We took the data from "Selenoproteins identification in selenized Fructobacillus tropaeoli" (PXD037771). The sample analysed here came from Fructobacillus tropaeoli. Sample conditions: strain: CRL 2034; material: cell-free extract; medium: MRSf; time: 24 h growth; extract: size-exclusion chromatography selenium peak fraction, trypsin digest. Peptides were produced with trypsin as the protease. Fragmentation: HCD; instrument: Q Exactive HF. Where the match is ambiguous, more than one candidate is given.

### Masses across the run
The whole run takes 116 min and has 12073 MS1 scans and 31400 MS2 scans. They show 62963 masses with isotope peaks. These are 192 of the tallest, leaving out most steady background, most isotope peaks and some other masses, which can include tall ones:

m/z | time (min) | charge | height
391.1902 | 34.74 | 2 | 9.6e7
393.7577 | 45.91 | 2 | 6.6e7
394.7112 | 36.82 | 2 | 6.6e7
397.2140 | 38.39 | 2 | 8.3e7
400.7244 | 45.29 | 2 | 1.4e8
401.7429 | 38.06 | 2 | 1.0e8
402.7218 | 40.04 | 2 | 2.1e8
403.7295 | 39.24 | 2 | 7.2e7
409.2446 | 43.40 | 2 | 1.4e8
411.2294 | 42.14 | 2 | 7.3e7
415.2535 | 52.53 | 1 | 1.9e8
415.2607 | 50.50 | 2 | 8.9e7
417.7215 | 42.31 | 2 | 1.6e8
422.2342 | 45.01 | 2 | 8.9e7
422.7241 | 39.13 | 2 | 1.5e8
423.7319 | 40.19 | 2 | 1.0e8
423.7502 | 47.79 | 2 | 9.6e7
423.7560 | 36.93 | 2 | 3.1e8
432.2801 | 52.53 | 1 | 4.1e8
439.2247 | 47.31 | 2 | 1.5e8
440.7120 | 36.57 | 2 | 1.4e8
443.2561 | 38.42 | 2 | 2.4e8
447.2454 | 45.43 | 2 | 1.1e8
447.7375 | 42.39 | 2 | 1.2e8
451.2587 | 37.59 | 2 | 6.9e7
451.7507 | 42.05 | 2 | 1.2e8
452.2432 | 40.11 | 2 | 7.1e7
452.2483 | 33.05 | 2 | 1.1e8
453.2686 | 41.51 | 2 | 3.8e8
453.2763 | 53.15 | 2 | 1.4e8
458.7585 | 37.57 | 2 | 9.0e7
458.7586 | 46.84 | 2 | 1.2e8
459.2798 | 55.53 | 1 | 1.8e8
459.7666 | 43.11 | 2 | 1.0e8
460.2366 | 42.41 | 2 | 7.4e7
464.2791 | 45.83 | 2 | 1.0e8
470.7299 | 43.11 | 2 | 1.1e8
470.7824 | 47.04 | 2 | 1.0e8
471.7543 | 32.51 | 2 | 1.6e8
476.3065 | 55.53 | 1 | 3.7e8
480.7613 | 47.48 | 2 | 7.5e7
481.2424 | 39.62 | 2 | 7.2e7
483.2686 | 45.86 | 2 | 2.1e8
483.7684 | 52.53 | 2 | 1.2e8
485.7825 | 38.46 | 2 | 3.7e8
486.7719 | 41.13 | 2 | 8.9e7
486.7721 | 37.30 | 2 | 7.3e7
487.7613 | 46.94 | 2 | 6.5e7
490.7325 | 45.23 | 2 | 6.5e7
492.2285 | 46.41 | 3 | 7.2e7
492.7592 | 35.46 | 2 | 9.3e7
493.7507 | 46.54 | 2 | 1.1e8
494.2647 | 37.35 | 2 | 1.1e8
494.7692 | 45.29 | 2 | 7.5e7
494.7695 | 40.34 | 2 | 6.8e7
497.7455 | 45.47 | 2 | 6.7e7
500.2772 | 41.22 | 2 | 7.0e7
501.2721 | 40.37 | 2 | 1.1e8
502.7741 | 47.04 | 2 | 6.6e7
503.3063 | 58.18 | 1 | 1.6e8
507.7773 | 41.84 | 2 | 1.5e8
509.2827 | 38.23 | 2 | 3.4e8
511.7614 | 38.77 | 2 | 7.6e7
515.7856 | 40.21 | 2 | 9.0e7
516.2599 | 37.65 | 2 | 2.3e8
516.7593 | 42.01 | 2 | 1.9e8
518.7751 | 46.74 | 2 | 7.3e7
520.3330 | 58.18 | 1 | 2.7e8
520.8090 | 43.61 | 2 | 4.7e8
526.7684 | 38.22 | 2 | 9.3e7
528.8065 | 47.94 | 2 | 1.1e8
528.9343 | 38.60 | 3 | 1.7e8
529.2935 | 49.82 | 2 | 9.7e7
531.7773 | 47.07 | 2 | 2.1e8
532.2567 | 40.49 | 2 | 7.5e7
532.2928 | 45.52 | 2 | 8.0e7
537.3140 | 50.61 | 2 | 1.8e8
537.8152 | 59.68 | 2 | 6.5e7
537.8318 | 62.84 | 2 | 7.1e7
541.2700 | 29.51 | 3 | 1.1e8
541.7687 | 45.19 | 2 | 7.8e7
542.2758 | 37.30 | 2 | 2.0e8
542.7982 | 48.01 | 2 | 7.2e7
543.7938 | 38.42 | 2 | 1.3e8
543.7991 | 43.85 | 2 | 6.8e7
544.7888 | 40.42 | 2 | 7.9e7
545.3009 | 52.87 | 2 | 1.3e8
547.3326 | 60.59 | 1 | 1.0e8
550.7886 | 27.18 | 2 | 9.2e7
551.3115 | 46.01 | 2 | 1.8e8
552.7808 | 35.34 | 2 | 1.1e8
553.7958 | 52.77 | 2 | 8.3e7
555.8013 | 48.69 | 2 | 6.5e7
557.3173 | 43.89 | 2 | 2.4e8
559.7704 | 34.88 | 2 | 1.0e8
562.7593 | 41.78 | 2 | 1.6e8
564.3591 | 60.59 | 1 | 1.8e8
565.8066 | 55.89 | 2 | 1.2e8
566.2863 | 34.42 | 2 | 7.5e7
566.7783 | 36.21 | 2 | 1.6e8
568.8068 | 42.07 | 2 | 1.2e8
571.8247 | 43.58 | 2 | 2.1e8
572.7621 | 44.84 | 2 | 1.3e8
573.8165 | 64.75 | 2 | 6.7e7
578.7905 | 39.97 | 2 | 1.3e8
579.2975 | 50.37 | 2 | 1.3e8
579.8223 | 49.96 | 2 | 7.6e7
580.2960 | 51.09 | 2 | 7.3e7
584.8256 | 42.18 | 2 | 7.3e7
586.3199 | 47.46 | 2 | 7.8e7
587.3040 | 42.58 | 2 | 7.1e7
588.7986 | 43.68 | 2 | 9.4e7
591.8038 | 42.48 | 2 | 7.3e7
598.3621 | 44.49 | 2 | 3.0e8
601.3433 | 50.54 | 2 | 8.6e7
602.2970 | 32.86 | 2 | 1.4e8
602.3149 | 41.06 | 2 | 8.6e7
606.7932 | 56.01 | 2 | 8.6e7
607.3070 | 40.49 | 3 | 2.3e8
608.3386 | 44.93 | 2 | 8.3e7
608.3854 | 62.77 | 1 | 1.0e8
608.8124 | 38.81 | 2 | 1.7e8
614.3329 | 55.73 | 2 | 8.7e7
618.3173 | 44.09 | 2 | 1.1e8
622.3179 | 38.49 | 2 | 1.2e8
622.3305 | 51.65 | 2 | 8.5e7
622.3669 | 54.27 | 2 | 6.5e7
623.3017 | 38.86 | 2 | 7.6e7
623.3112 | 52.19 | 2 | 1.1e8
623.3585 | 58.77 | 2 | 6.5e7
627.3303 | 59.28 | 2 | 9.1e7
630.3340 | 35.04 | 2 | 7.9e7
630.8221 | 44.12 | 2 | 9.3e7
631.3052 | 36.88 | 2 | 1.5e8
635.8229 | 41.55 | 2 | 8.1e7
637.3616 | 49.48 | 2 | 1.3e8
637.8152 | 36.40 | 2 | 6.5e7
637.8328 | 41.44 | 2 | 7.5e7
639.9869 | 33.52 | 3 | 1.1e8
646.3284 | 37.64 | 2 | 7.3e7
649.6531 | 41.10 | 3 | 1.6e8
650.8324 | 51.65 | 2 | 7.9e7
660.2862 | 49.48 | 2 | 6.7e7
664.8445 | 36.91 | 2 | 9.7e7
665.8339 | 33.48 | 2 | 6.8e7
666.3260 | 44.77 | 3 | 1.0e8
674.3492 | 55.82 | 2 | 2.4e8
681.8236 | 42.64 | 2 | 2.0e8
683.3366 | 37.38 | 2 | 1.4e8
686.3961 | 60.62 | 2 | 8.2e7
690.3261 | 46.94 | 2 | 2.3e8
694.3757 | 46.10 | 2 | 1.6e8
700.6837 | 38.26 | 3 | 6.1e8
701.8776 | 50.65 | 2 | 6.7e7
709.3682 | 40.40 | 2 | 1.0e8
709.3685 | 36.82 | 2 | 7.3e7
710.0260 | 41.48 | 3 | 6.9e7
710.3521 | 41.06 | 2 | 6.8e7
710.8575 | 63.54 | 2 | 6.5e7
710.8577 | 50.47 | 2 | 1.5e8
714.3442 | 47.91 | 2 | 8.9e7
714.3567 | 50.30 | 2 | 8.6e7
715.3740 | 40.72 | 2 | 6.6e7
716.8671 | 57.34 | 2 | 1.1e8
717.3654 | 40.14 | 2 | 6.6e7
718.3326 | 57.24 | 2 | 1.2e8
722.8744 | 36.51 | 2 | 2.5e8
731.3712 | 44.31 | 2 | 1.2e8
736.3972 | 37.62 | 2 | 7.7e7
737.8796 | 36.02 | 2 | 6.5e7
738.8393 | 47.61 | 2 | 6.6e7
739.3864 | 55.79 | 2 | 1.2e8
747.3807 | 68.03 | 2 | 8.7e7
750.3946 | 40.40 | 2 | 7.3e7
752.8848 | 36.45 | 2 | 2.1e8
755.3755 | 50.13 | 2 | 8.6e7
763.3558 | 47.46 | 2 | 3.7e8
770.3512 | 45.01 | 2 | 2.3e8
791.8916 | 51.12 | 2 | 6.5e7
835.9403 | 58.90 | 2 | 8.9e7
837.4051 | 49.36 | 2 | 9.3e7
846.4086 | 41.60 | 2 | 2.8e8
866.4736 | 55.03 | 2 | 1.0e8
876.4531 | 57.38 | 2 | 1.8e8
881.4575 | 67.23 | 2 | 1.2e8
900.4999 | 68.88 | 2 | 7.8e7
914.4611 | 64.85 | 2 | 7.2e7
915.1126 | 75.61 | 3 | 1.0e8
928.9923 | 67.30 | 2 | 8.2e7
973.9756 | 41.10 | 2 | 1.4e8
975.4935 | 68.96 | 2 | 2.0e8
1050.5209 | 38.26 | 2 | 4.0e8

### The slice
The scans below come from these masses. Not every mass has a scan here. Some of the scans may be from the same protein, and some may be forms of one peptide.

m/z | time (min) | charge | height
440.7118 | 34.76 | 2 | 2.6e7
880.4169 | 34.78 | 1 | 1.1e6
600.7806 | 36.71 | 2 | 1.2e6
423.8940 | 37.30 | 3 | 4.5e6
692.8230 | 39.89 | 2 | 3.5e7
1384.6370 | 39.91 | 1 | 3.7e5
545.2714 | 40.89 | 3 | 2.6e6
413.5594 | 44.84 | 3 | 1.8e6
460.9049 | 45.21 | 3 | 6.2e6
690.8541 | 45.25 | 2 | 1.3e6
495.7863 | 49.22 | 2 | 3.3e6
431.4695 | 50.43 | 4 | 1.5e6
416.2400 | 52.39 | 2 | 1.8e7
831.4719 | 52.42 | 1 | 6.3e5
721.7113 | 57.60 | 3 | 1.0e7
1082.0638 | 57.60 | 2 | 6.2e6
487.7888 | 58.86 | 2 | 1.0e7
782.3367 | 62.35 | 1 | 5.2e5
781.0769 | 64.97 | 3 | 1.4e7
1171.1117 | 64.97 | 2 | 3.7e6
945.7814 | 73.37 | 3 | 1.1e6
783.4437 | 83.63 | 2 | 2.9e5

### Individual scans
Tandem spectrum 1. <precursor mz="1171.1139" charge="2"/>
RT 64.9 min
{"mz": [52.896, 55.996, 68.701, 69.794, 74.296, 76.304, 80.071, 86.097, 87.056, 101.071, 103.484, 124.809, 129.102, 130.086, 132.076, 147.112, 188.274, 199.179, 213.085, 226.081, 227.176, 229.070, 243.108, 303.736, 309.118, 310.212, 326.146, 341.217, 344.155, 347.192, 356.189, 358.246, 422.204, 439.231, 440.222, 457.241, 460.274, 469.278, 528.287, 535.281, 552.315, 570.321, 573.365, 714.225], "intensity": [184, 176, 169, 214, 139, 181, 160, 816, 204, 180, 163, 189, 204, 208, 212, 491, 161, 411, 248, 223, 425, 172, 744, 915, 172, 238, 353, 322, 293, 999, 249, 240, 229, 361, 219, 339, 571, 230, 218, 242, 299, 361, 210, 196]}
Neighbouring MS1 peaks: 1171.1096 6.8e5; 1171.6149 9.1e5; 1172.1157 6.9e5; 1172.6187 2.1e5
Candidates, best first:
#1 LLNQTLAETLADPDSGEIIAEK (confidence 90%)
Peaks accounted for: y3 at 347.19 | Imm-L/I at 86.10 | y4 at 460.27 | y1 at 147.11 | b2 at 227.18 | a2 at 199.18 | b5 at 570.32 | int. NQT-H2O at 326.15 | int. LNQT at 457.24 | b3 at 341.22 | b5-H2O at 552.32 | int. NQT at 344.16 | int. LNQ at 356.19 | b4 at 469.28 | y5 at 573.37 | y1-NH3 at 130.09 | Imm-N at 87.06 | y1-H2O at 129.10 | Imm-Q at 101.07

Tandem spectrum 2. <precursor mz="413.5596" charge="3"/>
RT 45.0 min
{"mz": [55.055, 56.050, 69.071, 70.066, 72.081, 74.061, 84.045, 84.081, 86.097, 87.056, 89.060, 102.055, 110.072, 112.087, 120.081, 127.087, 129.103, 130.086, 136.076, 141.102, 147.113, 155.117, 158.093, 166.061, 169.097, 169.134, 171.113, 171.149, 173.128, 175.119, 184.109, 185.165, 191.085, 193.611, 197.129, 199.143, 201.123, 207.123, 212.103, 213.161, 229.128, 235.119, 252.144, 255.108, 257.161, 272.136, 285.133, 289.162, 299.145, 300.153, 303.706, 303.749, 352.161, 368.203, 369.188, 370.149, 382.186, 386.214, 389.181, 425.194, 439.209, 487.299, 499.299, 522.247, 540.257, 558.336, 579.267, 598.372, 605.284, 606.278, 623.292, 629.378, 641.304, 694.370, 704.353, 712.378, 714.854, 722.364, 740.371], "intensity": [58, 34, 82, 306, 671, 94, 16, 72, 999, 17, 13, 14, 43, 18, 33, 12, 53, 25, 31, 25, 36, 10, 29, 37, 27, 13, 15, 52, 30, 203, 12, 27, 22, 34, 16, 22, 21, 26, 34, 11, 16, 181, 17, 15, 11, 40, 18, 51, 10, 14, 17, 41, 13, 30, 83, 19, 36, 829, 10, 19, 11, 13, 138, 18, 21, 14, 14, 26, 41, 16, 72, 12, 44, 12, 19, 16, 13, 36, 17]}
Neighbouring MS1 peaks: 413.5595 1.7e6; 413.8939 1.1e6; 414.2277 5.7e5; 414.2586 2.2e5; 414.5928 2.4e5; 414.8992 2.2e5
Candidates, best first:
#1 PHFGTTVIPNR (confidence 99%)
Peaks accounted for: Imm-L/I at 86.10 | y3 at 386.21 | Imm-V at 72.08 | Imm-P at 70.07 | y1 at 175.12 | b2 at 235.12 | y4 at 499.30 | Imm-T at 74.06 | y3-NH3 at 369.19 | b6-H2O at 623.29 | y2 at 289.16 | b6 at 641.30 | Imm-H at 110.07 | y2-NH3 at 272.14 | b3 at 382.19 | b7-H2O at 722.36 | int. PN at 212.10 | y3++ at 193.61 | Imm-F at 120.08 | y3-H2O at 368.20 | int. TV-CO at 173.13 | y1-NH3 at 158.09 | int. VI-CO at 185.17 | a2 at 207.12 | y5 at 598.37 | b5 at 540.26 | int. TV at 201.12 | Imm-R-NH3 at 112.09 | b5-H2O at 522.25 | int. HF at 285.13 | Imm-N at 87.06 | b7 at 740.37 | a7 at 712.38 | int. PN-CO at 184.11 | b4 at 439.21 | int. VI at 213.16

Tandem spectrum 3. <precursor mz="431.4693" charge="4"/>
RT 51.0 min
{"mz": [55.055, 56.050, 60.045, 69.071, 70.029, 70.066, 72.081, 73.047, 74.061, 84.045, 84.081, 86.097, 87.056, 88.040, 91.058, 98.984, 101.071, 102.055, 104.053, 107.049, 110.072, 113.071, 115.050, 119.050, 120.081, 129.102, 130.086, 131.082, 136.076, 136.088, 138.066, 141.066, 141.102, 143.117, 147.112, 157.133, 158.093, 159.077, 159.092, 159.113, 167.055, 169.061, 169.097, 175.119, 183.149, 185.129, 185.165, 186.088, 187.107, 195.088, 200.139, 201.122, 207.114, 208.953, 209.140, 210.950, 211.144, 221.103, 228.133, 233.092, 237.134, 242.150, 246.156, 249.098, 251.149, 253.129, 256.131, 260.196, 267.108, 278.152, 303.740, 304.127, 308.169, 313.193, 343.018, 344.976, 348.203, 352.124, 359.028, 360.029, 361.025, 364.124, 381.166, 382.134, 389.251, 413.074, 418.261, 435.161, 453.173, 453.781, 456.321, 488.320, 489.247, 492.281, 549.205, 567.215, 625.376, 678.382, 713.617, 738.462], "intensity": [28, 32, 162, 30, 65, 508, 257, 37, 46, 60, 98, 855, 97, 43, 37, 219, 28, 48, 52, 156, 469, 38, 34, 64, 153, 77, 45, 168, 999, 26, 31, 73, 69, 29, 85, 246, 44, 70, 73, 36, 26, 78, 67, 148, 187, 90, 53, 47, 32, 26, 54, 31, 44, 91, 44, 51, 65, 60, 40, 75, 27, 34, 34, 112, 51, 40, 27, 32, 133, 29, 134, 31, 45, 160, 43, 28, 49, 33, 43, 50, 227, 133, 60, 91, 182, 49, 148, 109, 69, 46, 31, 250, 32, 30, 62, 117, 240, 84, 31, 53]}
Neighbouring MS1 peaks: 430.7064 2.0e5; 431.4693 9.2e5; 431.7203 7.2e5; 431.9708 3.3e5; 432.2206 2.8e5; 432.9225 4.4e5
Candidates, best first:
#1 EHDANYSAPLHVTLR (confidence 99%)
Peaks accounted for: Imm-Y at 136.08 | Imm-L/I at 86.10 | Imm-P at 70.07 | Imm-H at 110.07 | Imm-V at 72.08 | y4 at 488.32 | y5 at 625.38 | int. PL-CO at 183.15 | y3 at 389.25 | int. SA-CO at 131.08 | Imm-S at 60.05 | y5++ at 313.19 | y1 at 175.12 | y7++ at 418.26 | b2 at 267.11 | b3-H2O at 364.12 | b5 at 567.22 | b2-H2O at 249.10 | b4-H2O at 435.16 | Imm-N at 87.06 | b3 at 382.13 | int. SA-H2O at 141.07 | int. SA at 159.08 | b4 at 453.17 | int. AP-CO at 141.10 | int. AP at 169.10 | int. PL at 211.14 | b5-H2O at 549.21 | Imm-E-H2O at 84.05 | y6 at 738.46 | int. LH at 251.15 | int. PLH at 348.20 | a1 at 102.06 | int. AN at 186.09 | Imm-T at 74.06 | y8++ at 453.78 | int. HV-CO at 209.14 | y1-NH3 at 158.09 | Imm-D at 88.04 | int. VT at 201.12 | int. SAP at 256.13 | int. HV at 237.13

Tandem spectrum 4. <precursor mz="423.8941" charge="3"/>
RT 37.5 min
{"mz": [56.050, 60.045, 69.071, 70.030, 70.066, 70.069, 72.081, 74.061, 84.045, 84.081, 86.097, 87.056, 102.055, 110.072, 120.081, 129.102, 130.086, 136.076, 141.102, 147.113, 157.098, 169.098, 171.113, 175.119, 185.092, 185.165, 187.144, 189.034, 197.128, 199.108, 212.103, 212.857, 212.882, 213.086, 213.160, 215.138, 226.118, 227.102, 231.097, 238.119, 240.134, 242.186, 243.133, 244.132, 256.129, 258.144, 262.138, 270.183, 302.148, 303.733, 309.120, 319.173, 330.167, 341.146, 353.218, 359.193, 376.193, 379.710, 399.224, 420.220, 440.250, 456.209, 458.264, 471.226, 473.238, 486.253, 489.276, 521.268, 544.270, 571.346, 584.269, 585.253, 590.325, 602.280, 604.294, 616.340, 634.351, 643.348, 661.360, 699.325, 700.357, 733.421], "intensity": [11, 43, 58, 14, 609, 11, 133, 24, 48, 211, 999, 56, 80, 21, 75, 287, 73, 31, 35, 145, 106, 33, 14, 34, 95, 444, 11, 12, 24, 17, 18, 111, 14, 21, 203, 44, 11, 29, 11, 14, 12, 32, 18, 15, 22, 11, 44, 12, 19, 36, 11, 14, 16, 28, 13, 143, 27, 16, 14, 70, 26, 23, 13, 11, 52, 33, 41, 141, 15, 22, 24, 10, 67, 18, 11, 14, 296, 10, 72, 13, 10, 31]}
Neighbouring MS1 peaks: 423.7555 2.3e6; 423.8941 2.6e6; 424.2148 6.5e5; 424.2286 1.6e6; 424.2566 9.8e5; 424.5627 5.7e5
Candidates, best first:
#1 IKIESPENPDK (confidence 99%)
Peaks accounted for: Imm-L/I at 86.10 | Imm-P at 70.07 | y1-H2O at 129.10 | Imm-K-NH3 at 84.08 | y1 at 147.11 | y3 at 359.19 | Imm-E at 102.06 | y1-NH3 at 130.09 | Imm-N at 87.06 | y4 at 473.24 | Imm-E-H2O at 84.05 | y2 at 262.14 | Imm-S at 60.05 | b2 at 242.19 | int. PEN at 341.15 | y1++ at 74.06 | y5-H2O at 584.27 | y4-NH3 at 456.21 | b5 at 571.35 | y5 at 602.28 | int. IES at 330.17 | y2-H2O at 244.13 | b7++ at 399.22 | int. KIES at 458.26 | y6 at 699.33 | y5-NH3 at 585.25
Looks chimeric with: IVITTGSR, charge 2, m/z 423.76; its peaks: y1 at 175.12 | b2 at 213.16 | y3 at 319.17 | y4 at 420.22 | y5 at 521.27 | y6 at 634.35 | y7 at 733.42

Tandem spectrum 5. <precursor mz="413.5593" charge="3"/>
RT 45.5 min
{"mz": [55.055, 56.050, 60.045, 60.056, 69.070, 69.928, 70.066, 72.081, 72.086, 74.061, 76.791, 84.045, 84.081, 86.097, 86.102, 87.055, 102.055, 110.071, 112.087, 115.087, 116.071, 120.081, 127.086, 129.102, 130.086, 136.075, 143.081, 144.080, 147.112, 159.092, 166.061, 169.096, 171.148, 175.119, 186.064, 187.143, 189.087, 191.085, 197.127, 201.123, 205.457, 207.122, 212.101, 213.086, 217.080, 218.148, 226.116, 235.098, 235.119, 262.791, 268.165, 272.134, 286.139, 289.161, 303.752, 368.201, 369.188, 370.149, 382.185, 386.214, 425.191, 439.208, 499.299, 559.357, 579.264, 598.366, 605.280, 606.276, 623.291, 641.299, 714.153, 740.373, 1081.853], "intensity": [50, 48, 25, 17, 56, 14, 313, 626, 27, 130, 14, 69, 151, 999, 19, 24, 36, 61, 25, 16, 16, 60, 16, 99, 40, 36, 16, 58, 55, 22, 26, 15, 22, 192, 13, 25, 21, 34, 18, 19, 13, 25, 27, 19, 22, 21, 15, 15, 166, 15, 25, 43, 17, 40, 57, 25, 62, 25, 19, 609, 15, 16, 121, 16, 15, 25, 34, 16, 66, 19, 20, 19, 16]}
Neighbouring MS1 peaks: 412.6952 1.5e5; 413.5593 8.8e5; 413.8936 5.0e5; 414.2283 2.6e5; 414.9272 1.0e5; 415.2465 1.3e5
The same precursor as scan 2 and at about the same time. Recurring here: scan 2's b4, b6, b7, y1, y2, y3, y4 and y5.
Candidates, best first:
#1 PHFGTTVIPNR (confidence 99%)
Peaks accounted for: Imm-L/I at 86.10 | Imm-V at 72.08 | y3 at 386.21 | Imm-P at 70.07 | y1 at 175.12 | b2 at 235.12 | Imm-T at 74.06 | y4 at 499.30 | b6-H2O at 623.29 | y3-NH3 at 369.19 | Imm-H at 110.07 | Imm-F at 120.08 | y2-NH3 at 272.13 | y2 at 289.16 | int. PN at 212.10 | a2 at 207.12 | Imm-R-NH3 at 112.09 | y5 at 598.37 | y3-H2O at 368.20 | Imm-N at 87.06 | b6 at 641.30 | int. TV at 201.12 | b7 at 740.37 | b3 at 382.19 | b4 at 439.21

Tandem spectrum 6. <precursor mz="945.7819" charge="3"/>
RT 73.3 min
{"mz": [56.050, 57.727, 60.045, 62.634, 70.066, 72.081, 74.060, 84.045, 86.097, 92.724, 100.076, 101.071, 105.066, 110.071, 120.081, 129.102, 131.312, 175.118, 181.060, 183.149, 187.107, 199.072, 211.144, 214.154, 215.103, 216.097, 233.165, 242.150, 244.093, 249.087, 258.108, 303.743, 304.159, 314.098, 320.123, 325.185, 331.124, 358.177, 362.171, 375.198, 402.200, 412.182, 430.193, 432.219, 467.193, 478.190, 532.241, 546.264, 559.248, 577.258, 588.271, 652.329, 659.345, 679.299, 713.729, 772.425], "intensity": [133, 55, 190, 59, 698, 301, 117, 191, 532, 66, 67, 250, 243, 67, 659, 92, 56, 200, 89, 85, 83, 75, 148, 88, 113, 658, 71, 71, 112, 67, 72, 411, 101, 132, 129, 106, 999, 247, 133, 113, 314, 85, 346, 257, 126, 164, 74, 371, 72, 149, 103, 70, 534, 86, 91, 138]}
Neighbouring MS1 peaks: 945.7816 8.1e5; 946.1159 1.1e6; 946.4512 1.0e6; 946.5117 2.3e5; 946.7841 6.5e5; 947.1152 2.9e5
Candidates, best first:
#1 SQDVFFGDFPLM(ox)TEQGTFIINGAER (confidence 90%)
Peaks accounted for: b3 at 331.12 | Imm-P at 70.07 | Imm-F at 120.08 | b2 at 216.10 | y6 at 659.35 | Imm-L/I at 86.10 | y5 at 546.26 | b4 at 430.19 | a4 at 402.20 | Imm-V at 72.08 | y4 at 432.22 | Imm-Q at 101.07 | int. PLM(ox) at 358.18 | y1 at 175.12 | Imm-E-H2O at 84.05 | a1 at 60.05 | b5 at 577.26 | int. PL at 211.14 | y7 at 772.43 | int. DVF at 362.17 | b3-NH3 at 314.10 | int. FGD at 320.12 | int. FFGD at 467.19 | Imm-T at 74.06 | int. DV at 215.10 | y3 at 375.20 | int. QD at 244.09 | int. PLM(ox)TE at 588.27 | y2 at 304.16 | b4-H2O at 412.18 | int. PL-CO at 183.15 | int. DV-CO at 187.11 | b2-NH3 at 199.07 | int. EQ at 258.11 | b5-H2O at 559.25 | int. M(ox)T at 249.09

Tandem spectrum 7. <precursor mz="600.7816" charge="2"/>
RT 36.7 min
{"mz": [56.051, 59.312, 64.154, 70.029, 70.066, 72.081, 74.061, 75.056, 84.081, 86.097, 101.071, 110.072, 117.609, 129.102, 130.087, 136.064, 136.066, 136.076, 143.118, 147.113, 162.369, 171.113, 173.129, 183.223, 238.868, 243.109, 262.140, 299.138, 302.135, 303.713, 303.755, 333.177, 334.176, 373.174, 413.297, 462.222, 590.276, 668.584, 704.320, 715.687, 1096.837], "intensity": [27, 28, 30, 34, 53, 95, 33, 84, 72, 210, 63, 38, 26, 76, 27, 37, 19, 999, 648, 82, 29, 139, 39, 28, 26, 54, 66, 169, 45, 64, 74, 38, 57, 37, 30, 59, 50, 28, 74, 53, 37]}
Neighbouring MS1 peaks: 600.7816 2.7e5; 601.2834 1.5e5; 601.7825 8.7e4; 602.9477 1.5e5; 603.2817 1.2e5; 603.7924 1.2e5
Candidates, best first:
#1 GIYYNQEADK (confidence 99%)
Peaks accounted for: Imm-Y at 136.08 | a2 at 143.12 | Imm-L/I at 86.10 | b2 at 171.11 | y1 at 147.11 | y1-H2O at 129.10 | y6 at 704.32 | Imm-K-NH3 at 84.08 | y2 at 262.14 | Imm-Q at 101.07 | y4 at 462.22 | b3 at 334.18 | int. NQ at 243.11 | y5 at 590.28 | y3 at 333.18 | y1-NH3 at 130.09

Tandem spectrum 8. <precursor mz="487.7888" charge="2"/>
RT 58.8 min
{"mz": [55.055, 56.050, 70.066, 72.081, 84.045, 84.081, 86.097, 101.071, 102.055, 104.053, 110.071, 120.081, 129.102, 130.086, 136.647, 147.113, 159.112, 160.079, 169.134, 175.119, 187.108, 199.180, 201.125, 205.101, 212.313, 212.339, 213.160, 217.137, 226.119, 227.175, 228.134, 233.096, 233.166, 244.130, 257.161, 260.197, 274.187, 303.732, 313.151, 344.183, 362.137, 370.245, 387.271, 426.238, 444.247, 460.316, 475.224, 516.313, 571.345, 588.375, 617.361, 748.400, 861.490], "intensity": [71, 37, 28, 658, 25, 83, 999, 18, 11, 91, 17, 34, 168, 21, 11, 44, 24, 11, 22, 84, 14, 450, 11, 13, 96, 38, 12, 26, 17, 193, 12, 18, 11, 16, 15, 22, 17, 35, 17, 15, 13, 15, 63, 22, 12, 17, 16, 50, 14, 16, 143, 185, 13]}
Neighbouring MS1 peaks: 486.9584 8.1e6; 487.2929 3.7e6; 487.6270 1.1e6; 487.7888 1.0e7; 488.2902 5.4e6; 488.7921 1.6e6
Candidates, best first:
#1 LLMTELVR (confidence 99%)
Peaks accounted for: Imm-L/I at 86.10 | Imm-V at 72.08 | a2 at 199.18 | b2 at 227.18 | y6 at 748.40 | y5 at 617.36 | Imm-M at 104.05 | y1 at 175.12 | y3 at 387.27 | y4 at 516.31 | Imm-E-H2O at 84.05 | int. MT at 233.10 | y2 at 274.19 | int. LMTE at 475.22 | int. TEL at 344.18 | y2-NH3 at 257.16 | y3-NH3 at 370.25 | int. MT-CO at 205.10 | int. MTE at 362.14 | y7 at 861.49 | int. LV at 213.16 | Imm-E at 102.06

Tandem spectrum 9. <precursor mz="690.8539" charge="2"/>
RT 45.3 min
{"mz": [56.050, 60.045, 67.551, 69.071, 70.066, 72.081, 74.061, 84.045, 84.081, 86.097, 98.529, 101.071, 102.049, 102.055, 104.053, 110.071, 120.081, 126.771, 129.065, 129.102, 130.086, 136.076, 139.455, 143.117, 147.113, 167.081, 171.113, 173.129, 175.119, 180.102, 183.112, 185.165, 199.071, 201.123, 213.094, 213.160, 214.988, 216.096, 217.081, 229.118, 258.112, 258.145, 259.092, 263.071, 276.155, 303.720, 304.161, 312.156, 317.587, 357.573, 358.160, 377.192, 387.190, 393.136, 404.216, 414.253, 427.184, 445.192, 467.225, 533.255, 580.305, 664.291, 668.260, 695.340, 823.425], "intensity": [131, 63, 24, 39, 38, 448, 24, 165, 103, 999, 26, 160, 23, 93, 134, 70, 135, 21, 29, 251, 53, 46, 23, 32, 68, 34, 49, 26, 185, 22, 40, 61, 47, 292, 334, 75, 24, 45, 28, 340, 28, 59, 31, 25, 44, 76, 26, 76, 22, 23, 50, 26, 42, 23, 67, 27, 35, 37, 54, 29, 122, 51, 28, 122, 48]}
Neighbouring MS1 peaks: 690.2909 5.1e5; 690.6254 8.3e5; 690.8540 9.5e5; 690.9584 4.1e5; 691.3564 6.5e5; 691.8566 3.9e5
Candidates, best first:
#1 VEESLKDIYER (confidence 99%)
Peaks accounted for: Imm-L/I at 86.10 | Imm-V at 72.08 | b2 at 229.12 | a2 at 201.12 | y1 at 175.12 | Imm-E-H2O at 84.05 | y4 at 580.31 | y5 at 695.34 | Imm-K-NH3 at 84.08 | Imm-E at 102.06 | Imm-S at 60.05 | y3 at 467.23 | b3 at 358.16 | y6 at 823.43 | int. ES-H2O at 199.07 | Imm-Y at 136.08 | b4 at 445.19 | b4-H2O at 427.18 | int. EE at 259.09 | int. ES at 217.08 | y2 at 304.16

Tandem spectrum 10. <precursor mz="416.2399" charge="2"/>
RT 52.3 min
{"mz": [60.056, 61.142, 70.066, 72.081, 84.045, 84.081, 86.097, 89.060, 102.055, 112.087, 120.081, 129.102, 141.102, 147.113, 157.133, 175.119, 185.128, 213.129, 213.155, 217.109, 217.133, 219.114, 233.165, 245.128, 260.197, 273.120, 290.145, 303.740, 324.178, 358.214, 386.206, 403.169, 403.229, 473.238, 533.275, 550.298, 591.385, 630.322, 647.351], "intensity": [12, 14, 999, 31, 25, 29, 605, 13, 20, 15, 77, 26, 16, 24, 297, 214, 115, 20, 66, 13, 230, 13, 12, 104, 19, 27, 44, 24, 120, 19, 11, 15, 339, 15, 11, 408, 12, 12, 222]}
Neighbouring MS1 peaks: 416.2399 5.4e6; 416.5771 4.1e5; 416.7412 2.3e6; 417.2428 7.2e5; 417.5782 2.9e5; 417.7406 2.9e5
Candidates, best first:
#1 LAPFLDR (confidence 99%)
Peaks accounted for: Imm-P at 70.07 | Imm-L/I at 86.10 | y4 at 550.30 | y3 at 403.23 | a2 at 157.13 | int. PF-CO at 217.13 | y5 at 647.35 | y1 at 175.12 | y5++ at 324.18 | b2 at 185.13 | int. PF at 245.13 | Imm-F at 120.08 | y2 at 290.15 | y2-NH3 at 273.12 | int. PFL at 358.21 | Imm-R-NH3 at 112.09 | int. PFLD at 473.24 | y5-NH3 at 630.32 | y4-NH3 at 533.28 | y3-NH3 at 386.21

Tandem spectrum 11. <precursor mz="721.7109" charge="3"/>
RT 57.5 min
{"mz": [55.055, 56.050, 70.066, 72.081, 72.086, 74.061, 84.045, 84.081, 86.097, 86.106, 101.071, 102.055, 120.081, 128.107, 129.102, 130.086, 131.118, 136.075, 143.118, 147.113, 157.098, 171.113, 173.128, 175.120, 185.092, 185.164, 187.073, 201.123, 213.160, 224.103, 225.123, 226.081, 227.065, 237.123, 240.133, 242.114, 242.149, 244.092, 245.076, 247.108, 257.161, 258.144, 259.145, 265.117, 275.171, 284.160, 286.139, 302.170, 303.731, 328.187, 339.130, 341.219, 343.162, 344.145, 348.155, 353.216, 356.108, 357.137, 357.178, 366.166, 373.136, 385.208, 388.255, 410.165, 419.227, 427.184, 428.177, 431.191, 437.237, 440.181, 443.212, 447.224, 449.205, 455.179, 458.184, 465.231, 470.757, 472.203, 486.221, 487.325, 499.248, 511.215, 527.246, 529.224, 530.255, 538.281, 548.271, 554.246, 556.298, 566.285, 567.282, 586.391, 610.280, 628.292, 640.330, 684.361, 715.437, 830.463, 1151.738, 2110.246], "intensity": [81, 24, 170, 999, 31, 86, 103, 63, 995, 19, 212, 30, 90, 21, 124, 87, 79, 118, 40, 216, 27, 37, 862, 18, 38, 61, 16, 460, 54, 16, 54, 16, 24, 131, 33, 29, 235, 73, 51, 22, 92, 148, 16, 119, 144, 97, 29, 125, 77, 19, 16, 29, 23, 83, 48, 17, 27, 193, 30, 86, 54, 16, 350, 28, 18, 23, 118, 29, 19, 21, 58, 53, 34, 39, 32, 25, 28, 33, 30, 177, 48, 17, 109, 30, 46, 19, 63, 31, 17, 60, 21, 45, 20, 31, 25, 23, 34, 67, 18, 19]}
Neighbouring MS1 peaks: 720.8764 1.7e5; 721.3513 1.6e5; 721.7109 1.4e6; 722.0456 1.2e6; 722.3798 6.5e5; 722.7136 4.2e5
Candidates, best first:
#1 TVTYTPSGDAVLQDEVVLQK (confidence 99%)
Peaks accounted for: Imm-V at 72.08 | Imm-L/I at 86.10 | a2 at 173.13 | b2 at 201.12 | y3 at 388.26 | int. LQ at 242.15 | y1 at 147.11 | Imm-Q at 101.07 | y4 at 487.33 | Imm-P at 70.07 | y2-NH3 at 258.14 | y2 at 275.17 | int. TY-CO at 237.12 | b3 at 302.17 | y1-H2O at 129.10 | int. TY at 265.12 | Imm-Y at 136.08 | int. PSGDA at 428.18 | int. PSGDAV at 527.25 | Imm-E-H2O at 84.05 | b3-H2O at 284.16 | y2-H2O at 257.16 | y1-NH3 at 130.09 | y1++ at 74.06 | int. TYT at 366.17 | int. DEV at 344.15 | int. QD at 244.09 | y7 at 830.46 | Imm-K-NH3 at 84.08 | b5-H2O at 548.27 | int. VL-CO at 185.16 | b5 at 566.29 | int. DEVV at 443.21 | int. QDE at 373.14 | int. VL at 213.16 | b4-H2O at 447.22 | int. DE at 245.08 | int. TYT-H2O at 348.16 | y5 at 586.39 | int. AV-CO at 143.12 | int. PS at 185.09 | int. AV at 171.11 | int. YTPS at 449.21 | y6 at 715.44 | int. QDEV at 472.20 | int. LQDE at 486.22 | Imm-E at 102.06 | int. LQD at 357.18 | int. VLQ at 341.22 | int. PSG at 242.11 | int. TPS at 286.14 | y8-H2O++ at 470.76 | int. PS-CO at 157.10 | b4 at 465.23 | int. DE-H2O at 227.07 | int. TPSG at 343.16 | int. TY-H2O at 247.11 | a4 at 437.24 | int. EVV at 328.19 | int. PSG-H2O at 224.10 | int. DA at 187.07

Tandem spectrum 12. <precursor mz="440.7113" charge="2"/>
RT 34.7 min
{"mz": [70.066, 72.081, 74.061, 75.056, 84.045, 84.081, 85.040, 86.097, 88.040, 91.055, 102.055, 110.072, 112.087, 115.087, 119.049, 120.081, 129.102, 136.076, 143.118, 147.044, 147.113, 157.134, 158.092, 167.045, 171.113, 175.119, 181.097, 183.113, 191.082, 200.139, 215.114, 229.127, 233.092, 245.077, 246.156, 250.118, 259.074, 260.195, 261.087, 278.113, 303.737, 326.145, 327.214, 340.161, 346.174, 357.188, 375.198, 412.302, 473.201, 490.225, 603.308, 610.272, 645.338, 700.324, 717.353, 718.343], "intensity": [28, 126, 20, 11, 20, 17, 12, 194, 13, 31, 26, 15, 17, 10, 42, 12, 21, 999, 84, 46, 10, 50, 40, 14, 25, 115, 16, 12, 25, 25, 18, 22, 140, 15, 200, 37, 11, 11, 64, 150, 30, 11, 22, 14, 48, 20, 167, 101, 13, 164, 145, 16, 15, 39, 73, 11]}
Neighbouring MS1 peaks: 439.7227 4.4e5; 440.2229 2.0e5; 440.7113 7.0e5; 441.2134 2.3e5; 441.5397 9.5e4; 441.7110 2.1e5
Candidates, best first:
#1 YNIDEAR (confidence 99%)
Peaks accounted for: Imm-Y at 136.08 | y2 at 246.16 | Imm-L/I at 86.10 | y3 at 375.20 | y4 at 490.23 | b2 at 278.11 | y5 at 603.31 | y1 at 175.12 | y6 at 717.35 | b2-NH3 at 261.09 | y1-NH3 at 158.09 | y6-NH3 at 700.32 | a2 at 250.12 | Imm-E at 102.06 | y2-NH3 at 229.13 | Imm-E-H2O at 84.05 | y3-H2O at 357.19 | Imm-R-NH3 at 112.09 | int. DE at 245.08 | y4-NH3 at 473.20 | Imm-D at 88.04

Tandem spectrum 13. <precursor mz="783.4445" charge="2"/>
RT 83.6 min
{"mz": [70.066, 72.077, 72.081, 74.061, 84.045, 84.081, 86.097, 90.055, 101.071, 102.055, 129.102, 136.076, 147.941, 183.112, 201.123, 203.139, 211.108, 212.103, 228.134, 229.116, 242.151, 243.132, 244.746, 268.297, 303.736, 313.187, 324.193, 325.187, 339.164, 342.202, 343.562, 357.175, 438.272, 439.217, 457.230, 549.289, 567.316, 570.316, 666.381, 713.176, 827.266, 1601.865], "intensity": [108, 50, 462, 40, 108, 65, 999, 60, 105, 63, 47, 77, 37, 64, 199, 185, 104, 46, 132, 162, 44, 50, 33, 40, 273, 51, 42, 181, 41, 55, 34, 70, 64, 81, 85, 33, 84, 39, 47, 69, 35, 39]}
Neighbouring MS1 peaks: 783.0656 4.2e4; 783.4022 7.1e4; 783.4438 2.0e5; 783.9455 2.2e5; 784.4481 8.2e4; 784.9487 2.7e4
Candidates, best first:
#1 EVLDLPNLIEVQLA (confidence 85%)
Peaks accounted for: Imm-L/I at 86.10 | Imm-V at 72.08 | a2 at 201.12 | y2 at 203.14 | int. LPN at 325.19 | b2 at 229.12 | int. NL at 228.13 | Imm-P at 70.07 | Imm-E-H2O at 84.05 | Imm-Q at 101.07 | b2-H2O at 211.11 | b4 at 457.23 | int. PNLIE at 567.32 | b4-H2O at 439.22 | int. EVQ at 357.18 | int. LPNL at 438.27 | a1 at 102.06 | y1 at 90.06 | b3 at 342.20 | y3-H2O at 313.19 | int. IE at 243.13 | int. PNLIEV at 666.38 | int. PN at 212.10 | int. QL at 242.15 | b3-H2O at 324.19 | int. EVQ-H2O at 339.16 | b5 at 570.32

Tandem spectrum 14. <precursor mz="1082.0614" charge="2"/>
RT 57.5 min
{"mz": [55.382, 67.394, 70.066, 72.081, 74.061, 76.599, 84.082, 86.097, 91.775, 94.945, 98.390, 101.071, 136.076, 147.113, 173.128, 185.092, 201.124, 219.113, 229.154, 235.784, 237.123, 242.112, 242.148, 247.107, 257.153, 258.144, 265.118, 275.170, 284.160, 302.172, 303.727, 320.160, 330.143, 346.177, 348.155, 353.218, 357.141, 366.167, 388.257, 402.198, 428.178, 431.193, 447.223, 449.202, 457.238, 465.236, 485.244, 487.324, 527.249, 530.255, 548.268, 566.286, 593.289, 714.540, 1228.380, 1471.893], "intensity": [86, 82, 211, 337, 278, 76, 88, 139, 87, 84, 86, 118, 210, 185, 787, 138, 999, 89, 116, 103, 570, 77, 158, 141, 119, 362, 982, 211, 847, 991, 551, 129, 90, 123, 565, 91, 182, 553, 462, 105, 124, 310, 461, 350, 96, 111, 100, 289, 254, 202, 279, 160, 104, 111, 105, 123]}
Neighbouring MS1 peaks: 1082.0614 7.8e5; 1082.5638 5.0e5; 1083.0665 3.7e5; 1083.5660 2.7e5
The same neutral mass as scan 11, at another charge and at about the same time. Recurring here: scan 11's b2, b3, b4, b5, y1, y2, y3 and y4.
Candidates, best first:
#1 TVTYTPSGDAVLQDEVVLQK (confidence 90%)
Peaks accounted for: b2 at 201.12 | b3 at 302.17 | int. TY at 265.12 | b3-H2O at 284.16 | a2 at 173.13 | int. TY-CO at 237.12 | int. TYT-H2O at 348.16 | int. TYT at 366.17 | y3 at 388.26 | b4-H2O at 447.22 | y2-NH3 at 258.14 | int. YTPS at 449.20 | Imm-V at 72.08 | y4 at 487.32 | b5-H2O at 548.27 | a1 at 74.06 | int. PSGDAV at 527.25 | Imm-P at 70.07 | y2 at 275.17 | Imm-Y at 136.08 | y1 at 147.11 | int. PSGD at 357.14 | b5 at 566.29 | int. TY-H2O at 247.11 | Imm-L/I at 86.10 | int. PS at 185.09 | int. PSGDA at 428.18 | Imm-Q at 101.07 | b4 at 465.24 | Imm-K-NH3 at 84.08 | int. PSG at 242.11

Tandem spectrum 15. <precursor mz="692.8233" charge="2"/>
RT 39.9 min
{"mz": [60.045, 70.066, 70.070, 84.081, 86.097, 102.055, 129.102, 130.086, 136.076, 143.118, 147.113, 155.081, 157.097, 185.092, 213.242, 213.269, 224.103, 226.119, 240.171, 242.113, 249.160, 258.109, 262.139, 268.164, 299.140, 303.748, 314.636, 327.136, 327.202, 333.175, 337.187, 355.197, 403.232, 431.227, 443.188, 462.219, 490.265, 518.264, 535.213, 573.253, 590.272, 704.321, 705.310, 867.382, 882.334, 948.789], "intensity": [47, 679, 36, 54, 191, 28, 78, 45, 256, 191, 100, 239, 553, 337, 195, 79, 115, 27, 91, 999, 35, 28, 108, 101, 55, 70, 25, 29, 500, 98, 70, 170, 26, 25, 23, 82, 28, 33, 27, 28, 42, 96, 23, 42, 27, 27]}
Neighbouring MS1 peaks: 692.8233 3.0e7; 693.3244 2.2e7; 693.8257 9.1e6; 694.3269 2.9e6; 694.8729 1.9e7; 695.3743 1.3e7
Relative to scan 7, the neutral mass is about 184.08 Da heavier. Shared peaks include that scan's y1, y2, y3, y4, y5 and y6. Shifted by that mass: scan 7's b2 to 355.20 (b4 here), b3 to 518.26 (b5 here).
Candidates, best first:
#1 SPGIYYNQEADK (confidence 99%)
Peaks accounted for: b3 at 242.11 | Imm-P at 70.07 | a2 at 157.10 | a4 at 327.20 | b2 at 185.09 | Imm-Y at 136.08 | int. PG at 155.08 | Imm-L/I at 86.10 | b4 at 355.20 | b3-H2O at 224.10 | y2 at 262.14 | int. PGI at 268.16 | y1 at 147.11 | y3 at 333.18 | y6 at 704.32 | y4 at 462.22 | y1-H2O at 129.10 | b4-H2O at 337.19 | int. YY-CO at 299.14 | Imm-K-NH3 at 84.08 | a1 at 60.05 | y1-NH3 at 130.09 | y7 at 867.38 | y5 at 590.27 | b5 at 518.26 | int. YY at 327.14 | int. QE at 258.11 | Imm-E at 102.06 | a5 at 490.27 | y5-NH3 at 573.25 | int. YNQE at 535.21 | int. PGIY at 431.23 | int. NQEA at 443.19

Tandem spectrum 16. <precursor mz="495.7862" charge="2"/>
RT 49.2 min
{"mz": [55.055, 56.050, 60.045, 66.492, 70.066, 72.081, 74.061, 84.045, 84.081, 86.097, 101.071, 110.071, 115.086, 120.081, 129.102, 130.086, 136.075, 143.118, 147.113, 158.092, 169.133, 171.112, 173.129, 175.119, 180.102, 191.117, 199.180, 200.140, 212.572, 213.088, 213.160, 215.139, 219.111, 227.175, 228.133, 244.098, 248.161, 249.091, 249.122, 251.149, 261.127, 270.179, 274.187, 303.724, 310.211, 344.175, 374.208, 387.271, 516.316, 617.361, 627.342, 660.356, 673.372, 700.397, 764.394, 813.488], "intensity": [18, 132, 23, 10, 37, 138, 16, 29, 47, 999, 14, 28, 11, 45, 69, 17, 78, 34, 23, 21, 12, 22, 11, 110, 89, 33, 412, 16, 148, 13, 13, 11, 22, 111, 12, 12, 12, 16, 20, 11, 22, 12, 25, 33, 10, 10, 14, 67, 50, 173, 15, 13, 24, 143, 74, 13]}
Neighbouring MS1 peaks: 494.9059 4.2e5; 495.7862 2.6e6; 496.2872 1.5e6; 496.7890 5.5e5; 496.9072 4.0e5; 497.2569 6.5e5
Relative to scan 8, the neutral mass is about 15.99 Da heavier. Shared peaks include that scan's b2, y1, y2, y3, y4 and y5. Shifted by that mass: scan 8's y6 to 764.39.
Candidates, best first:
#1 LLM(ox)TELVR (confidence 99%)
Peaks accounted for: Imm-L/I at 86.10 | a2 at 199.18 | y5 at 617.36 | y6-CH4SO at 700.40 | Imm-V at 72.08 | b2 at 227.18 | y1 at 175.12 | y6 at 764.39 | y3 at 387.27 | y4 at 516.32 | Imm-E-H2O at 84.05 | y2 at 274.19 | int. LM(ox) at 261.13 | y1-NH3 at 158.09 | int. M(ox)T at 249.09 | Imm-T at 74.06 | b3 at 374.21 | int. LV at 213.16 | b3-CH4SO at 310.21

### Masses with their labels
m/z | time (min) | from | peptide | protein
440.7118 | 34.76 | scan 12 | YNIDEAR | rpoB
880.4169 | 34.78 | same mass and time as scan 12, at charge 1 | YNIDEAR | rpoB
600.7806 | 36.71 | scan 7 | GIYYNQEADK | rpoB
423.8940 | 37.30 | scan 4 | IKIESPENPDK | rpoB
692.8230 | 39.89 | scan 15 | SPGIYYNQEADK | rpoB
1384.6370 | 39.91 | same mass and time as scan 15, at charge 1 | SPGIYYNQEADK | rpoB
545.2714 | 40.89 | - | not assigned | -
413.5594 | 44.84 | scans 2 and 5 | PHFGTTVIPNR | rpoB
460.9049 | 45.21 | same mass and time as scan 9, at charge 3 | VEESLKDIYER | rpoB
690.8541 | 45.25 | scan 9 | VEESLKDIYER | rpoB
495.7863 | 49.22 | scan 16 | LLM(ox)TELVR | rpoB
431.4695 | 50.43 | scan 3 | EHDANYSAPLHVTLR | rpoB
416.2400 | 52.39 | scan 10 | LAPFLDR | rpoB
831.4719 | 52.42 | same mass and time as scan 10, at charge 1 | LAPFLDR | rpoB
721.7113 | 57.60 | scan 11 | TVTYTPSGDAVLQDEVVLQK | rpoB
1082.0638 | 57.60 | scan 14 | TVTYTPSGDAVLQDEVVLQK | rpoB
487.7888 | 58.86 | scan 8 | LLMTELVR | rpoB
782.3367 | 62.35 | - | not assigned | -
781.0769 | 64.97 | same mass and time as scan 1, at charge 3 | LLNQTLAETLADPDSGEIIAEK | rpoB
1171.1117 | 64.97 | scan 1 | LLNQTLAETLADPDSGEIIAEK | rpoB
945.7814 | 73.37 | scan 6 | SQDVFFGDFPLM(ox)TEQGTFIINGAER | rpoB
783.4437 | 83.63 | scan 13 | EVLDLPNLIEVQLA | rpoB

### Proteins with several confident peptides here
- Scans 1, 2, 3, 4, 5, 6, 7, 8, 9, 10, 11, 12, 13, 14, 15 and 16: 13 peptides of DNA-directed RNA polymerase subunit beta (rpoB, A0A3F3HHE0). These scans cover residues 22-35, 76-97, 108-132, 141-152, 156-166, 190-197, 235-245, 291-312, 324-330 and 335-365 of its 1205 residues.